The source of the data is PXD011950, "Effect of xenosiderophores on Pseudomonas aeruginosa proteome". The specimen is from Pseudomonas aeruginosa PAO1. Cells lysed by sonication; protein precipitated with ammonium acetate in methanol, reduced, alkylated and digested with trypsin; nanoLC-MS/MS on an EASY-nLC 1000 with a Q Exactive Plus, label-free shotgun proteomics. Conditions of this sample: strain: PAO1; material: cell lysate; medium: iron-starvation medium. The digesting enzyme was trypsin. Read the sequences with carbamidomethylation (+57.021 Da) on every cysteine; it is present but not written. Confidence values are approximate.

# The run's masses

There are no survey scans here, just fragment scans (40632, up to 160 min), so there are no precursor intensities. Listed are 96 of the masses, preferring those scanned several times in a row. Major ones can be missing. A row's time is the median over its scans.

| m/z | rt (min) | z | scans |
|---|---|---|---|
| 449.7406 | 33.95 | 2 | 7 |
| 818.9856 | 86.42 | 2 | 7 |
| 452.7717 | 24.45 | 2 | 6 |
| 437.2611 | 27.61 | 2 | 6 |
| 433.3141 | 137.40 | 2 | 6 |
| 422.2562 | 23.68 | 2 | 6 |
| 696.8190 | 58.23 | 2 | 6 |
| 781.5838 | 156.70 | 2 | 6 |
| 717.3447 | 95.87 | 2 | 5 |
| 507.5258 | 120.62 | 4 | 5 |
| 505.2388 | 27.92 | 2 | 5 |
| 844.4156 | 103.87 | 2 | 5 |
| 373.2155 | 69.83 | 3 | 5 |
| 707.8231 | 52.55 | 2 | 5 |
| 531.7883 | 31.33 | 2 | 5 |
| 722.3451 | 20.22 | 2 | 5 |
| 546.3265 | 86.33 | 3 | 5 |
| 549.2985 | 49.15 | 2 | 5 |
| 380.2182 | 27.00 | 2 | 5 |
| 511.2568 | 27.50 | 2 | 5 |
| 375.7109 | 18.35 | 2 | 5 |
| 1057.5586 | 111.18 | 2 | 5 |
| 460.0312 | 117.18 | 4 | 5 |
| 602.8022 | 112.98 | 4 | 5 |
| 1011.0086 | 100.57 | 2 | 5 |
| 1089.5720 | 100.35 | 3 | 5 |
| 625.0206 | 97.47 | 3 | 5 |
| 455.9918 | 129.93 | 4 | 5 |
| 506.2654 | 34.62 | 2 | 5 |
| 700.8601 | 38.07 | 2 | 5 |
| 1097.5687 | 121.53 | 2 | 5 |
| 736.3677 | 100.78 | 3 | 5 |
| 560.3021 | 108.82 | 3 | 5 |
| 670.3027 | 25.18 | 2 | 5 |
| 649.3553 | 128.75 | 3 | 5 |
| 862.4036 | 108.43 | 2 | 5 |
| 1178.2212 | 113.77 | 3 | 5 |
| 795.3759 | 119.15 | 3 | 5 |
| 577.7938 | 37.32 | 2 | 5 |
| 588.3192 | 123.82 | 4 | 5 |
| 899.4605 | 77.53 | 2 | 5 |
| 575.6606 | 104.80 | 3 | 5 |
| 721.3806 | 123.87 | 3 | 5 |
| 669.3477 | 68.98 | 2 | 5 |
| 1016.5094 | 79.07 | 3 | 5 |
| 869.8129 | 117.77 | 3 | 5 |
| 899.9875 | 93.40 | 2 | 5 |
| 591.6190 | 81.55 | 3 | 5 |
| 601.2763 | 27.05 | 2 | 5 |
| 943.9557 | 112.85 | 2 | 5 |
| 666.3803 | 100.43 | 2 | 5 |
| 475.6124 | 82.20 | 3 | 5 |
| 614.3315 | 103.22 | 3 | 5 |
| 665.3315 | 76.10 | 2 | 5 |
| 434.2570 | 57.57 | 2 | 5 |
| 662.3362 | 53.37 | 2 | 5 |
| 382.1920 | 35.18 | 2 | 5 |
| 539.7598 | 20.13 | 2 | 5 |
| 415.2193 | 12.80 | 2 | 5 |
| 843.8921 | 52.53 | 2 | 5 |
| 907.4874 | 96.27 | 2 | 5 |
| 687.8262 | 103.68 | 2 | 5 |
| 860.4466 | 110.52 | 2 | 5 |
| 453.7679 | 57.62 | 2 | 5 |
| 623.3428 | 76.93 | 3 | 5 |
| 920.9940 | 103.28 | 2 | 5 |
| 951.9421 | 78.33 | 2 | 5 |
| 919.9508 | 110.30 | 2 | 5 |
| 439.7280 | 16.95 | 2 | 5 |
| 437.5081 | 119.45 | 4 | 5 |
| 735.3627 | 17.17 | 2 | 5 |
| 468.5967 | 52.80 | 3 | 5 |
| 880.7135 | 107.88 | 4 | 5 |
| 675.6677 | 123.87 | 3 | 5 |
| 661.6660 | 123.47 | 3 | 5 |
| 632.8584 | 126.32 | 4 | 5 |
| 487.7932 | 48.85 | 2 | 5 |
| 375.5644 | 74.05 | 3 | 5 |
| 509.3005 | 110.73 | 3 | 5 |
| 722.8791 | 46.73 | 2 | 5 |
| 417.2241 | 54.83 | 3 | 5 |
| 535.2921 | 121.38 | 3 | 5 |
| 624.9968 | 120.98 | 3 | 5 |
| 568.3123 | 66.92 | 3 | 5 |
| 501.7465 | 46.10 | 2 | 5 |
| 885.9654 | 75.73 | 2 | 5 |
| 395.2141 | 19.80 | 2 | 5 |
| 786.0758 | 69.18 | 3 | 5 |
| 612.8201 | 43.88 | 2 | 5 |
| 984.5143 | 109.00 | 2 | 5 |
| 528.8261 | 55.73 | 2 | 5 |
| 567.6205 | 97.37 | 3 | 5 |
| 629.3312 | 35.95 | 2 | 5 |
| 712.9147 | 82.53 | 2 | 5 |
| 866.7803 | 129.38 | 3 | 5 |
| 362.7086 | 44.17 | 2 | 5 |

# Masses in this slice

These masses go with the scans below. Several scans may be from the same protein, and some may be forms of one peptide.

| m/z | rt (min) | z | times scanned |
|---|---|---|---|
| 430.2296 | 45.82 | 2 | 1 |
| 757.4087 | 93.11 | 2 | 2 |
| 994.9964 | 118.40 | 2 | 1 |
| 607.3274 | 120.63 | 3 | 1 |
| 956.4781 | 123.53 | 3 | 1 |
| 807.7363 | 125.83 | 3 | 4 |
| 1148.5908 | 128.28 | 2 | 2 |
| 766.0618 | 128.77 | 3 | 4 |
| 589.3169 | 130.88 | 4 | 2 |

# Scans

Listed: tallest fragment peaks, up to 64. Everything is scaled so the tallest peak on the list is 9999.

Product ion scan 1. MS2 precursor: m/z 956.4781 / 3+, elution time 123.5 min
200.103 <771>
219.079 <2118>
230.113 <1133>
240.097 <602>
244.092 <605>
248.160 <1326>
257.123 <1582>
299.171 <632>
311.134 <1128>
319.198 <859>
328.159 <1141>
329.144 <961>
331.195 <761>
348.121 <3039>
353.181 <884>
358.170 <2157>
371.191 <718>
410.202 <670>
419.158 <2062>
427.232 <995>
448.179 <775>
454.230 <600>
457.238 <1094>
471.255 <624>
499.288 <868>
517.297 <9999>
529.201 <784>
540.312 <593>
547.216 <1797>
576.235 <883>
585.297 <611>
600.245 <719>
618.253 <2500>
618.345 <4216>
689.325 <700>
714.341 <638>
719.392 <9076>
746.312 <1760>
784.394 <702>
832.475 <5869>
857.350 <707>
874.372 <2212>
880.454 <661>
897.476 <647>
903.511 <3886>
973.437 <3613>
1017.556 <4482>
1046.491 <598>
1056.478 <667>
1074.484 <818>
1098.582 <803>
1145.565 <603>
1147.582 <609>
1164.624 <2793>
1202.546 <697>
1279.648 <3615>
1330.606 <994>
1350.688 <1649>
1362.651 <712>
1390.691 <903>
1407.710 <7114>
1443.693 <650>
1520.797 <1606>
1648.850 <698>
Putative peptide: no reliable match

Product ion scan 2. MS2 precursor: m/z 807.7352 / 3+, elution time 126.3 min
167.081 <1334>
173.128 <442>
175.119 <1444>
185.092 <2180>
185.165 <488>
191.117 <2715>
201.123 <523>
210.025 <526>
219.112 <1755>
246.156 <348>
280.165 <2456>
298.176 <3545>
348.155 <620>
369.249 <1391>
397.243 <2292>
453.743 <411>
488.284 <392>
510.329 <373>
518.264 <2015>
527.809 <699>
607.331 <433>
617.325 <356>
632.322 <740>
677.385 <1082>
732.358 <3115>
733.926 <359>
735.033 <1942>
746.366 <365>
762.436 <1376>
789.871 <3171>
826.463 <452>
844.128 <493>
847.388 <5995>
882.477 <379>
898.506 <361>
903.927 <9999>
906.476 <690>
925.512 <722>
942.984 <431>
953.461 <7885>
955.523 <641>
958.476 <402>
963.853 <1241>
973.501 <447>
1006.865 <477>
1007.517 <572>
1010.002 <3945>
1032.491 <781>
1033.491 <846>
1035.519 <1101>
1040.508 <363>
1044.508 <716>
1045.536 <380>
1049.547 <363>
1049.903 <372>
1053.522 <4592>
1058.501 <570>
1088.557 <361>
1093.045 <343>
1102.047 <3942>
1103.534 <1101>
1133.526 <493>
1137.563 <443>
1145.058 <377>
Putative peptide: FAPSLVIDDAEIDEGLERFER
Match probability: 0.99
Source protein: Succinylornithine transaminase/acetylornithine aminotransferase (aruC, O30508)
Assigned peaks: [(175.12, "y1"), (607.33, "y4"), (906.48, "y7"), (453.74, "y7^2+"), (1035.52, "y8"), (518.26, "y8^2+"), (632.32, "y10^2+"), (732.36, "y12^2+"), (789.87, "y13^2+"), (847.39, "y14^2+"), (903.93, "y15^2+"), (953.46, "y16^2+"), (1010.00, "y17^2+"), (1053.52, "y18^2+"), (1102.05, "y19^2+"), (735.03, "y19^3+"), (1137.56, "y20^2+"), (219.11, "b2"), (1133.53, "y9-NH3"), (1044.51, "y18-H2O^2+"), (1093.05, "y19-H2O^2+"), (191.12, "a2"), (167.08, "internal-PS-H2O"), (173.13, "internal-SL-CO"), (185.09, "internal-PS"), (201.12, "internal-SL"), (280.17, "internal-PSL-H2O"), (298.18, "internal-PSL"), (397.24, "internal-PSLV"), (510.33, "internal-PSLVI")]

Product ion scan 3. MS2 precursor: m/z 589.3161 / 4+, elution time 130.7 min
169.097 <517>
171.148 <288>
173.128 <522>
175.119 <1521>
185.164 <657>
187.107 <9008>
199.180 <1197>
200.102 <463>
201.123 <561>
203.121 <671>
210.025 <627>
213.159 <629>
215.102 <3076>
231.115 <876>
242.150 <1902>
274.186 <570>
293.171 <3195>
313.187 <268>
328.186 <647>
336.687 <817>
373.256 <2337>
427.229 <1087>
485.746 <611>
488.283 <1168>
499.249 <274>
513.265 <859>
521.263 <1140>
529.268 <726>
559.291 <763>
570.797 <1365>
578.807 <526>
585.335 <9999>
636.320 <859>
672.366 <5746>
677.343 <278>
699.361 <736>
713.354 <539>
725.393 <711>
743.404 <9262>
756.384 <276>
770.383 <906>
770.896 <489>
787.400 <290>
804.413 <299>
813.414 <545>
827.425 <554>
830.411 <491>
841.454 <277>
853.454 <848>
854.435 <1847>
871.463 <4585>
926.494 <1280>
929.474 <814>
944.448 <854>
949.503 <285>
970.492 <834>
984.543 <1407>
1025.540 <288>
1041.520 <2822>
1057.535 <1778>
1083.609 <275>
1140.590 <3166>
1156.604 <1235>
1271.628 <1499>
Putative peptide: DVLNAAEKEAVMVLQASPDVVR
Match probability: 0.99
Source protein: Succinylornithine transaminase/acetylornithine aminotransferase (aruC, O30508)
Assigned peaks: [(175.12, "y1"), (274.19, "y2"), (373.26, "y3"), (488.28, "y4"), (585.34, "y5"), (293.17, "y5^2+"), (672.37, "y6"), (336.69, "y6^2+"), (743.40, "y7"), (871.46, "y8"), (984.54, "y9"), (1083.61, "y10"), (215.10, "b2"), (328.19, "b3"), (513.27, "b5"), (970.49, "b9"), (485.75, "b9^2+"), (1041.52, "b10"), (521.26, "b10^2+"), (1140.59, "b11"), (570.80, "b11^2+"), (1271.63, "b12"), (636.32, "b12^2+"), (725.39, "y7-H2O"), (853.45, "y8-H2O"), (854.44, "y8-NH3"), (427.23, "y8-H2O^2+"), (677.34, "b13-NH3^2+"), (187.11, "a2"), (185.16, "internal-VL-CO"), (200.10, "internal-QA"), (203.12, "internal-VM-CO"), (213.16, "internal-VL"), (231.12, "internal-VM"), (242.15, "internal-LQ"), (313.19, "internal-LQA")]

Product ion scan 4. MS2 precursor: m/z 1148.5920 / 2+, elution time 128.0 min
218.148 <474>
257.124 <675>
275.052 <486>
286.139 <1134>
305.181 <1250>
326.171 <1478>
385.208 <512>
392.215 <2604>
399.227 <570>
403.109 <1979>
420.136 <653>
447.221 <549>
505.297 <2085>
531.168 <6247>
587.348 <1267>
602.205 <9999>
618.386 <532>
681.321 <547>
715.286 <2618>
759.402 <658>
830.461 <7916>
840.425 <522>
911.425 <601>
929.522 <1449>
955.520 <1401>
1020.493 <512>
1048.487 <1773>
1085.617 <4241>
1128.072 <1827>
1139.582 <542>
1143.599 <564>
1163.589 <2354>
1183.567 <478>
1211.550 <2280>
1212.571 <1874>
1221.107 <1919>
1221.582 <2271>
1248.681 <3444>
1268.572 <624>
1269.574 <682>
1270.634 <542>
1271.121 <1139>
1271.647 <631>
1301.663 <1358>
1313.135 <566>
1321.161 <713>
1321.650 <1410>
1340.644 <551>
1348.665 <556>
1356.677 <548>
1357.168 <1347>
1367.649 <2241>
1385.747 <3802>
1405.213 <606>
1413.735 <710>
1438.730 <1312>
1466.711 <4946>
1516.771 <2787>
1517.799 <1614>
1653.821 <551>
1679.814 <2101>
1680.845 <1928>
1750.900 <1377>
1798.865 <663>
Putative peptide: VGELFAYMHYGVVPDILSSAK
Match probability: 0.99
Source protein: Succinylornithine transaminase/acetylornithine aminotransferase (aruC, O30508)
Assigned peaks: [(218.15, "y2"), (305.18, "y3"), (392.22, "y4"), (505.30, "y5"), (618.39, "y6"), (830.46, "y8"), (929.52, "y9"), (1085.62, "y11"), (1248.68, "y12"), (1385.75, "y13"), (1516.77, "y14"), (1679.81, "y15"), (840.43, "y15^2+"), (1750.90, "y16"), (286.14, "b3"), (399.23, "b4"), (911.43, "b8"), (1048.49, "b9"), (1211.55, "b10"), (1268.57, "b11"), (1367.65, "b12"), (1466.71, "b13"), (1020.49, "a9"), (1139.58, "p-H2O^2+"), (326.17, "internal-PDI"), (447.22, "internal-GELF"), (1269.57, "b11 13C")]
Probably mixed in: CMQQALATVDAPIDYLNTHGTSTPVGDVAEIR/3 at m/z 1148.55, with b3 420.14, y5 587.35, y7 759.40, y9 955.52, y11 1143.60, y13 1301.66, y14 1438.73, y16 1653.82

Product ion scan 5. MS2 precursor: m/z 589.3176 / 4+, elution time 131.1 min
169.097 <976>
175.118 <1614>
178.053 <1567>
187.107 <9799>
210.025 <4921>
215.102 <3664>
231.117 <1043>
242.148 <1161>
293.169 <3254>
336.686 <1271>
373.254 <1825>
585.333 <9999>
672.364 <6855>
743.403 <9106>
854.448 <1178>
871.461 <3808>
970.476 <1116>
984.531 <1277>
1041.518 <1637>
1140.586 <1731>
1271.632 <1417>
The same precursor as scan 3 and at about the same time. Recurring here: that scan's y1, y3, y5, y5^2+, y6, y6^2+, y7 and y8.
Putative peptide: DVLNAAEKEAVMVLQASPDVVR
Match probability: 0.99
Source protein: Succinylornithine transaminase/acetylornithine aminotransferase (aruC, O30508)
Assigned peaks: [(175.12, "y1"), (373.25, "y3"), (585.33, "y5"), (293.17, "y5^2+"), (672.36, "y6"), (336.69, "y6^2+"), (743.40, "y7"), (871.46, "y8"), (215.10, "b2"), (970.48, "b9"), (1041.52, "b10"), (1140.59, "b11"), (1271.63, "b12"), (187.11, "a2"), (231.12, "internal-VM"), (242.15, "internal-LQ")]

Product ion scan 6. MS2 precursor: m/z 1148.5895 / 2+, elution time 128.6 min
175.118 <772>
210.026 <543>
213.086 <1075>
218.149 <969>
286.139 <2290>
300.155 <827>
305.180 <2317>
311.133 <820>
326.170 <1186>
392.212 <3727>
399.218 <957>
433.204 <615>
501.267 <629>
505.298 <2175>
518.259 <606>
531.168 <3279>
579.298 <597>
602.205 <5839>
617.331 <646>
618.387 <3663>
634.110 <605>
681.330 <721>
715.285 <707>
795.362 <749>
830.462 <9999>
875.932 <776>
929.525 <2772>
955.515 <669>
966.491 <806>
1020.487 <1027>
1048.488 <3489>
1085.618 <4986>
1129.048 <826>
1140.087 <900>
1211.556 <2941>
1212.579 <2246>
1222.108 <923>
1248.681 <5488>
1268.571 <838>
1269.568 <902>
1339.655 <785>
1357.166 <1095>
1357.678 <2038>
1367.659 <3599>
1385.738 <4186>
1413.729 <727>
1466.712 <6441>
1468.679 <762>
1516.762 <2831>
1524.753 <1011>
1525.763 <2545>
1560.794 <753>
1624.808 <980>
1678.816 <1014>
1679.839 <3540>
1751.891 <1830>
The same precursor as scan 4. Shared peaks include that scan's y6, y8, y9, y11, y12, y13, y14 and y15.
Putative peptide: VGELFAYMHYGVVPDILSSAK
Match probability: 0.99
Source protein: Succinylornithine transaminase/acetylornithine aminotransferase (aruC, O30508)
Assigned peaks: [(218.15, "y2"), (305.18, "y3"), (392.21, "y4"), (505.30, "y5"), (618.39, "y6"), (830.46, "y8"), (929.53, "y9"), (1085.62, "y11"), (1248.68, "y12"), (1385.74, "y13"), (1516.76, "y14"), (1679.84, "y15"), (875.93, "y16^2+"), (286.14, "b3"), (399.22, "b4"), (617.33, "b6"), (1048.49, "b9"), (1211.56, "b10"), (1268.57, "b11"), (1367.66, "b12"), (1466.71, "b13"), (1678.82, "b15"), (1339.66, "a12"), (1140.09, "p-NH3^2+"), (213.09, "internal-PD"), (300.16, "internal-GEL"), (326.17, "internal-PDI"), (1269.57, "b11 13C")]

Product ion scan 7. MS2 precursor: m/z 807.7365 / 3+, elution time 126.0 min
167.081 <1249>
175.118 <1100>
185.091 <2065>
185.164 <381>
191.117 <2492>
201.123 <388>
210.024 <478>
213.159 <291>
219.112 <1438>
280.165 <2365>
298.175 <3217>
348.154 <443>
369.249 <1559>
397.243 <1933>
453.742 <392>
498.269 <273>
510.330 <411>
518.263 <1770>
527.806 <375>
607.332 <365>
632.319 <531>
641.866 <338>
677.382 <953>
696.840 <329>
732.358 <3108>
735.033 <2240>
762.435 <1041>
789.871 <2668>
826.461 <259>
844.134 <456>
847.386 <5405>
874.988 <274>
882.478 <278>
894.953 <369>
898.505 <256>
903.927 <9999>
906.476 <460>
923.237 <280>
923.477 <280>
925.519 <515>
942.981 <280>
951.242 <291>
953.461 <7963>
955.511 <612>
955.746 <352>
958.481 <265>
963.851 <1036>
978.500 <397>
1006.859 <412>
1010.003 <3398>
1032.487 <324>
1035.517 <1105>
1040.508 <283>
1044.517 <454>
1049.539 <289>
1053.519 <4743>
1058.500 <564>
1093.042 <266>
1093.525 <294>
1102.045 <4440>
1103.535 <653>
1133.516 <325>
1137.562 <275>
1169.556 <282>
Same precursor as scan 2 and at about the same time. The peaks in common include that scan's y14^2+, y15^2+, y16^2+, y17^2+, y18^2+, y19^2+, y19^3+ and y20^2+.
Putative peptide: FAPSLVIDDAEIDEGLERFER
Match probability: 0.99
Source protein: Succinylornithine transaminase/acetylornithine aminotransferase (aruC, O30508)
Assigned peaks: [(175.12, "y1"), (607.33, "y4"), (906.48, "y7"), (453.74, "y7^2+"), (1035.52, "y8"), (518.26, "y8^2+"), (632.32, "y10^2+"), (696.84, "y11^2+"), (732.36, "y12^2+"), (789.87, "y13^2+"), (847.39, "y14^2+"), (903.93, "y15^2+"), (953.46, "y16^2+"), (1010.00, "y17^2+"), (1053.52, "y18^2+"), (1102.05, "y19^2+"), (735.03, "y19^3+"), (1137.56, "y20^2+"), (219.11, "b2"), (958.48, "b9"), (1133.52, "y9-NH3"), (1044.52, "y18-H2O^2+"), (1093.04, "y19-H2O^2+"), (1093.53, "y19-NH3^2+"), (498.27, "b5-H2O"), (191.12, "a2"), (167.08, "internal-PS-H2O"), (185.09, "internal-PS"), (185.16, "internal-LV-CO"), (201.12, "internal-SL"), (213.16, "internal-LV"), (280.17, "internal-PSL-H2O"), (298.18, "internal-PSL"), (397.24, "internal-PSLV"), (510.33, "internal-PSLVI")]

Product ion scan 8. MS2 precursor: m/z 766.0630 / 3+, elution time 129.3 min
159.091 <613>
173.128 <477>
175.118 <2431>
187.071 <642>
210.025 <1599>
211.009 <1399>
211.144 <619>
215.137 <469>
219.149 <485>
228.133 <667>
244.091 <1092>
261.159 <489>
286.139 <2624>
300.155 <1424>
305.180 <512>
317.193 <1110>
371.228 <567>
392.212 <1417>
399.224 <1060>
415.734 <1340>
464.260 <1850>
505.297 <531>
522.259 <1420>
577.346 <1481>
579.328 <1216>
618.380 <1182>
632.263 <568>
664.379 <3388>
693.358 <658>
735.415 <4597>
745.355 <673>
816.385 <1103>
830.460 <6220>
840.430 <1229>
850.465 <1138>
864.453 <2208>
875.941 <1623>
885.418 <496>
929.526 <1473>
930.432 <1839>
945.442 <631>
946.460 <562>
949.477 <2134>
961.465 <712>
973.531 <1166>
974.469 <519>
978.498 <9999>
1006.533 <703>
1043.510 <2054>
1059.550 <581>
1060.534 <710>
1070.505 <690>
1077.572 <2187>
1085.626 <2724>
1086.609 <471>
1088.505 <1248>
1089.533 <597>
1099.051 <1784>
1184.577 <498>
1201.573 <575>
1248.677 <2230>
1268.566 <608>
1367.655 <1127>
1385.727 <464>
The same neutral mass as scan 4, in a different charge state. Shared peaks include that scan's y5, y6, y8, y9, y11, y12, y13 and y15^2+.
Putative peptide: VGELFAYMHYGVVPDILSSAK
Match probability: 0.99
Source protein: Succinylornithine transaminase/acetylornithine aminotransferase (aruC, O30508)
Assigned peaks: [(305.18, "y3"), (392.21, "y4"), (505.30, "y5"), (618.38, "y6"), (830.46, "y8"), (415.73, "y8^2+"), (929.53, "y9"), (1085.63, "y11"), (1248.68, "y12"), (1385.73, "y13"), (840.43, "y15^2+"), (875.94, "y16^2+"), (949.48, "y17^2+"), (1099.05, "y20^2+"), (286.14, "b3"), (399.22, "b4"), (1268.57, "b11"), (1367.66, "b12"), (371.23, "a4"), (300.16, "internal-GEL")]

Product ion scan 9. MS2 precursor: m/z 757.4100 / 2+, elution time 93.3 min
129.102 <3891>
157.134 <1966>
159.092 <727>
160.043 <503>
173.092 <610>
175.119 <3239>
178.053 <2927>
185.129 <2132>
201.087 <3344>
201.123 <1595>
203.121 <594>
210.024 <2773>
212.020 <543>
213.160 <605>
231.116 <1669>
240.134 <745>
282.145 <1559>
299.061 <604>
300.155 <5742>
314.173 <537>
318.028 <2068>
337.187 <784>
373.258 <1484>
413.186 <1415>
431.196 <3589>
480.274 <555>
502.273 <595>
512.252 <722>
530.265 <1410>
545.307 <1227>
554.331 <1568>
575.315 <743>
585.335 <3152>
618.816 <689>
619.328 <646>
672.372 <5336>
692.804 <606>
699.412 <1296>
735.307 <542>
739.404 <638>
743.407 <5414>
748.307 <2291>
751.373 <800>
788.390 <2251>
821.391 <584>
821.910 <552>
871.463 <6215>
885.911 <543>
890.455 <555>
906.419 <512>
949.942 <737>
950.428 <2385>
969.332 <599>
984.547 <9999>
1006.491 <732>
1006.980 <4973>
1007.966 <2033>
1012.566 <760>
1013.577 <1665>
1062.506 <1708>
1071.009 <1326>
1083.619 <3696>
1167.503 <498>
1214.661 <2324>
Compared with scan 3, the neutral mass is about 840.43 Da lighter. The peaks in common include that scan's y1, y3, y5, y6, y7, y8, y9 and y10. Shifted by that mass: that scan's b10 to 201.09 (b2 here), b11 to 300.16 (b3 here), b12 to 431.20 (b4 here).
Putative peptide: EAVMVLQASPDVVR
Match probability: 0.99
Source protein: Succinylornithine transaminase/acetylornithine aminotransferase (aruC, O30508)
Assigned peaks: [(175.12, "y1"), (373.26, "y3"), (585.34, "y5"), (672.37, "y6"), (743.41, "y7"), (871.46, "y8"), (984.55, "y9"), (1083.62, "y10"), (1214.66, "y11"), (201.09, "b2"), (300.16, "b3"), (431.20, "b4"), (530.27, "b5"), (282.15, "b3-H2O"), (413.19, "b4-H2O"), (512.25, "b5-H2O"), (173.09, "a2"), (502.27, "a5"), (203.12, "internal-VM-CO"), (213.16, "internal-VL"), (231.12, "internal-VM"), (314.17, "internal-DVV")]

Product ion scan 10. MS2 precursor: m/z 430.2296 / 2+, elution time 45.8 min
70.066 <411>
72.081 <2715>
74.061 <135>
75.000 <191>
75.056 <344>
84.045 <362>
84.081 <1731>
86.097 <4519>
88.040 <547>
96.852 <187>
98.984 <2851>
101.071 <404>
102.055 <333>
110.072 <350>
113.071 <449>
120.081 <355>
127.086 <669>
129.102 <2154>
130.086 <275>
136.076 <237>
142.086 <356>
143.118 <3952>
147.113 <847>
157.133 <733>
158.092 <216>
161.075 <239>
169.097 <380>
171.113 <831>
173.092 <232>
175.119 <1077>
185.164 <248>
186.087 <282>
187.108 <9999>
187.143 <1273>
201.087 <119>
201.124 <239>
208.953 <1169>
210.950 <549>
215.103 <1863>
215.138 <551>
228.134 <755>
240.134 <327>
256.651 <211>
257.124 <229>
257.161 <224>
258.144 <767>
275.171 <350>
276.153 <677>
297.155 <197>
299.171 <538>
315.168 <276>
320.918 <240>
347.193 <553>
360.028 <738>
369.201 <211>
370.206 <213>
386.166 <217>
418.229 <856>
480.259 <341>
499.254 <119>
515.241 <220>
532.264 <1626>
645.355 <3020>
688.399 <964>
Putative peptide: DVLNAAEK
Match probability: 0.99
Source protein: Succinylornithine transaminase/acetylornithine aminotransferase (aruC, O30508)
Assigned peaks: [(147.11, "y1"), (276.15, "y2"), (347.19, "y3"), (418.23, "y4"), (532.26, "y5"), (645.36, "y6"), (215.10, "b2"), (129.10, "y1-H2O"), (130.09, "y1-NH3"), (258.14, "y2-H2O"), (515.24, "y5-NH3"), (88.04, "a1"), (187.11, "a2"), (158.09, "internal-NA-CO"), (173.09, "internal-AE-CO"), (186.09, "internal-NA"), (201.09, "internal-AE"), (228.13, "internal-LN"), (257.12, "internal-NAA"), (299.17, "internal-LNA"), (370.21, "internal-LNAA"), (386.17, "internal-NAAE"), (72.08, "Imm-V"), (84.05, "Imm-E-H2O"), (84.08, "Imm-K-NH3"), (86.10, "Imm-L/I"), (102.06, "Imm-E")]

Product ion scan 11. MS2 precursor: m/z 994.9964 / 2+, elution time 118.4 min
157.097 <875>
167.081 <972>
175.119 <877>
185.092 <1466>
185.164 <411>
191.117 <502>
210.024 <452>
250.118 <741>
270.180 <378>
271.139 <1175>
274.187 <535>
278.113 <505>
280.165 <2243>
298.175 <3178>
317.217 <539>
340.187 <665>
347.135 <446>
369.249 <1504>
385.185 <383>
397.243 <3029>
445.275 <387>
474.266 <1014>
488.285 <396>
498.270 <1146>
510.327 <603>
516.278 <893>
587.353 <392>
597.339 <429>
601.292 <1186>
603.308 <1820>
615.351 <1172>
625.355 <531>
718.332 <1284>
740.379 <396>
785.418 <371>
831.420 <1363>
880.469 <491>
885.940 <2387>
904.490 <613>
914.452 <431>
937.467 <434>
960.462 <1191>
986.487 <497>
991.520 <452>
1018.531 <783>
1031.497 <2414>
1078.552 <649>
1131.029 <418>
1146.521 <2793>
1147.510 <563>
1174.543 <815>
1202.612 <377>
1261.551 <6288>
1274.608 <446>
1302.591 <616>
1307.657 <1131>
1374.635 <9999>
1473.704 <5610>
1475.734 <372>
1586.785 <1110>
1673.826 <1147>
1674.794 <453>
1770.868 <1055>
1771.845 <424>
Against scan 2, the neutral mass is about 432.21 Da lighter. Shared peaks include scan 2's y1. Shifted by that mass, divided by the ion's charge: that scan's y7 to 474.27 (y4 here), y8 to 603.31 (y5 here), y19^2+ to 885.94 (y16^2+ here).
Putative peptide: FAPSLVIDDAEIDEGLER
Match probability: 0.99
Source protein: Succinylornithine transaminase/acetylornithine aminotransferase (aruC, O30508)
Assigned peaks: [(175.12, "y1"), (474.27, "y4"), (603.31, "y5"), (718.33, "y6"), (831.42, "y7"), (960.46, "y8"), (1031.50, "y9"), (1146.52, "y10"), (1261.55, "y11"), (1374.64, "y12"), (1473.70, "y13"), (1586.79, "y14"), (1673.83, "y15"), (1770.87, "y16"), (885.94, "y16^2+"), (516.28, "b5"), (615.35, "b6"), (385.19, "b4-H2O"), (498.27, "b5-H2O"), (597.34, "b6-H2O"), (191.12, "a2"), (488.29, "a5"), (587.35, "a6"), (986.49, "p-NH3^2+"), (157.10, "internal-PS-CO"), (167.08, "internal-PS-H2O"), (185.09, "internal-PS"), (280.17, "internal-PSL-H2O"), (298.18, "internal-PSL"), (397.24, "internal-PSLV"), (510.33, "internal-PSLVI"), (625.36, "internal-PSLVID")]

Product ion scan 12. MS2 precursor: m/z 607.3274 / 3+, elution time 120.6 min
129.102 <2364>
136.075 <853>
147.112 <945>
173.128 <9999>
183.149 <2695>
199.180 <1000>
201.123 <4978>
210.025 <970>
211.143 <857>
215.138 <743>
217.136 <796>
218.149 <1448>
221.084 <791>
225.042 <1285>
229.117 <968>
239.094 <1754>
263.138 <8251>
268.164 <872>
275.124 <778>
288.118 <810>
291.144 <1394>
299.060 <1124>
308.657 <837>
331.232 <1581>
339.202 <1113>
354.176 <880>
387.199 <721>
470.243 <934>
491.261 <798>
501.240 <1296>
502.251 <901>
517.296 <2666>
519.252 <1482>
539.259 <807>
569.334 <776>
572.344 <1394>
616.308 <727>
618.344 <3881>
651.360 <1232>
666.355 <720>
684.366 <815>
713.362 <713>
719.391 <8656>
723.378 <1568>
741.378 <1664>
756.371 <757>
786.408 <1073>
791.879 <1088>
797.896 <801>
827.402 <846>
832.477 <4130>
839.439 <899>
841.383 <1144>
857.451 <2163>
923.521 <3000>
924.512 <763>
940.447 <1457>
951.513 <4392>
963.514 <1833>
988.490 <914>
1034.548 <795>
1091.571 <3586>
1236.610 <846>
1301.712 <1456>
Putative peptide: SLGGGFPIGAMLTTGEIAK
Match probability: 0.99
Source protein: Succinylornithine transaminase/acetylornithine aminotransferase (aruC, O30508)
Assigned peaks: [(147.11, "y1"), (218.15, "y2"), (331.23, "y3"), (517.30, "y5"), (618.34, "y6"), (719.39, "y7"), (832.48, "y8"), (963.51, "y9"), (1034.55, "y10"), (1091.57, "y11"), (1301.71, "y13"), (651.36, "y13^2+"), (201.12, "b2"), (519.25, "b6"), (616.31, "b7"), (786.41, "b9"), (857.45, "b10"), (988.49, "b11"), (129.10, "y1-H2O"), (354.18, "b5-H2O"), (501.24, "b6-H2O"), (839.44, "b10-H2O"), (173.13, "a2"), (491.26, "a6"), (183.15, "internal-PI-CO"), (211.14, "internal-PI"), (215.14, "internal-LT"), (268.16, "internal-PIG"), (288.12, "internal-TGE"), (339.20, "internal-PIGA"), (470.24, "internal-PIGAM")]

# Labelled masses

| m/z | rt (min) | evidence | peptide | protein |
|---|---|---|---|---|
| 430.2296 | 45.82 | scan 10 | DVLNAAEK | aruC |
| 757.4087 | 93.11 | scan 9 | EAVMVLQASPDVVR | aruC |
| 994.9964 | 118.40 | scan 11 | FAPSLVIDDAEIDEGLER | aruC |
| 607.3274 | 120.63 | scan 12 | SLGGGFPIGAMLTTGEIAK | aruC |
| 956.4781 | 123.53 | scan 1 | unassigned | - |
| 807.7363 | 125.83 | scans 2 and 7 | FAPSLVIDDAEIDEGLERFER | aruC |
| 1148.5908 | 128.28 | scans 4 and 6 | VGELFAYMHYGVVPDILSSAK | aruC |
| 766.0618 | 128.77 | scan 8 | VGELFAYMHYGVVPDILSSAK | aruC |
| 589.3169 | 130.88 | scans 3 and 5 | DVLNAAEKEAVMVLQASPDVVR | aruC |

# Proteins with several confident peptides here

- Scans 2, 3, 4, 5, 6, 7, 8, 9, 10, 11 and 12: 7 peptides of Succinylornithine transaminase/acetylornithine aminotransferase (aruC, O30508). These scans cover residues 235-274 and 356-398 of its 406 residues.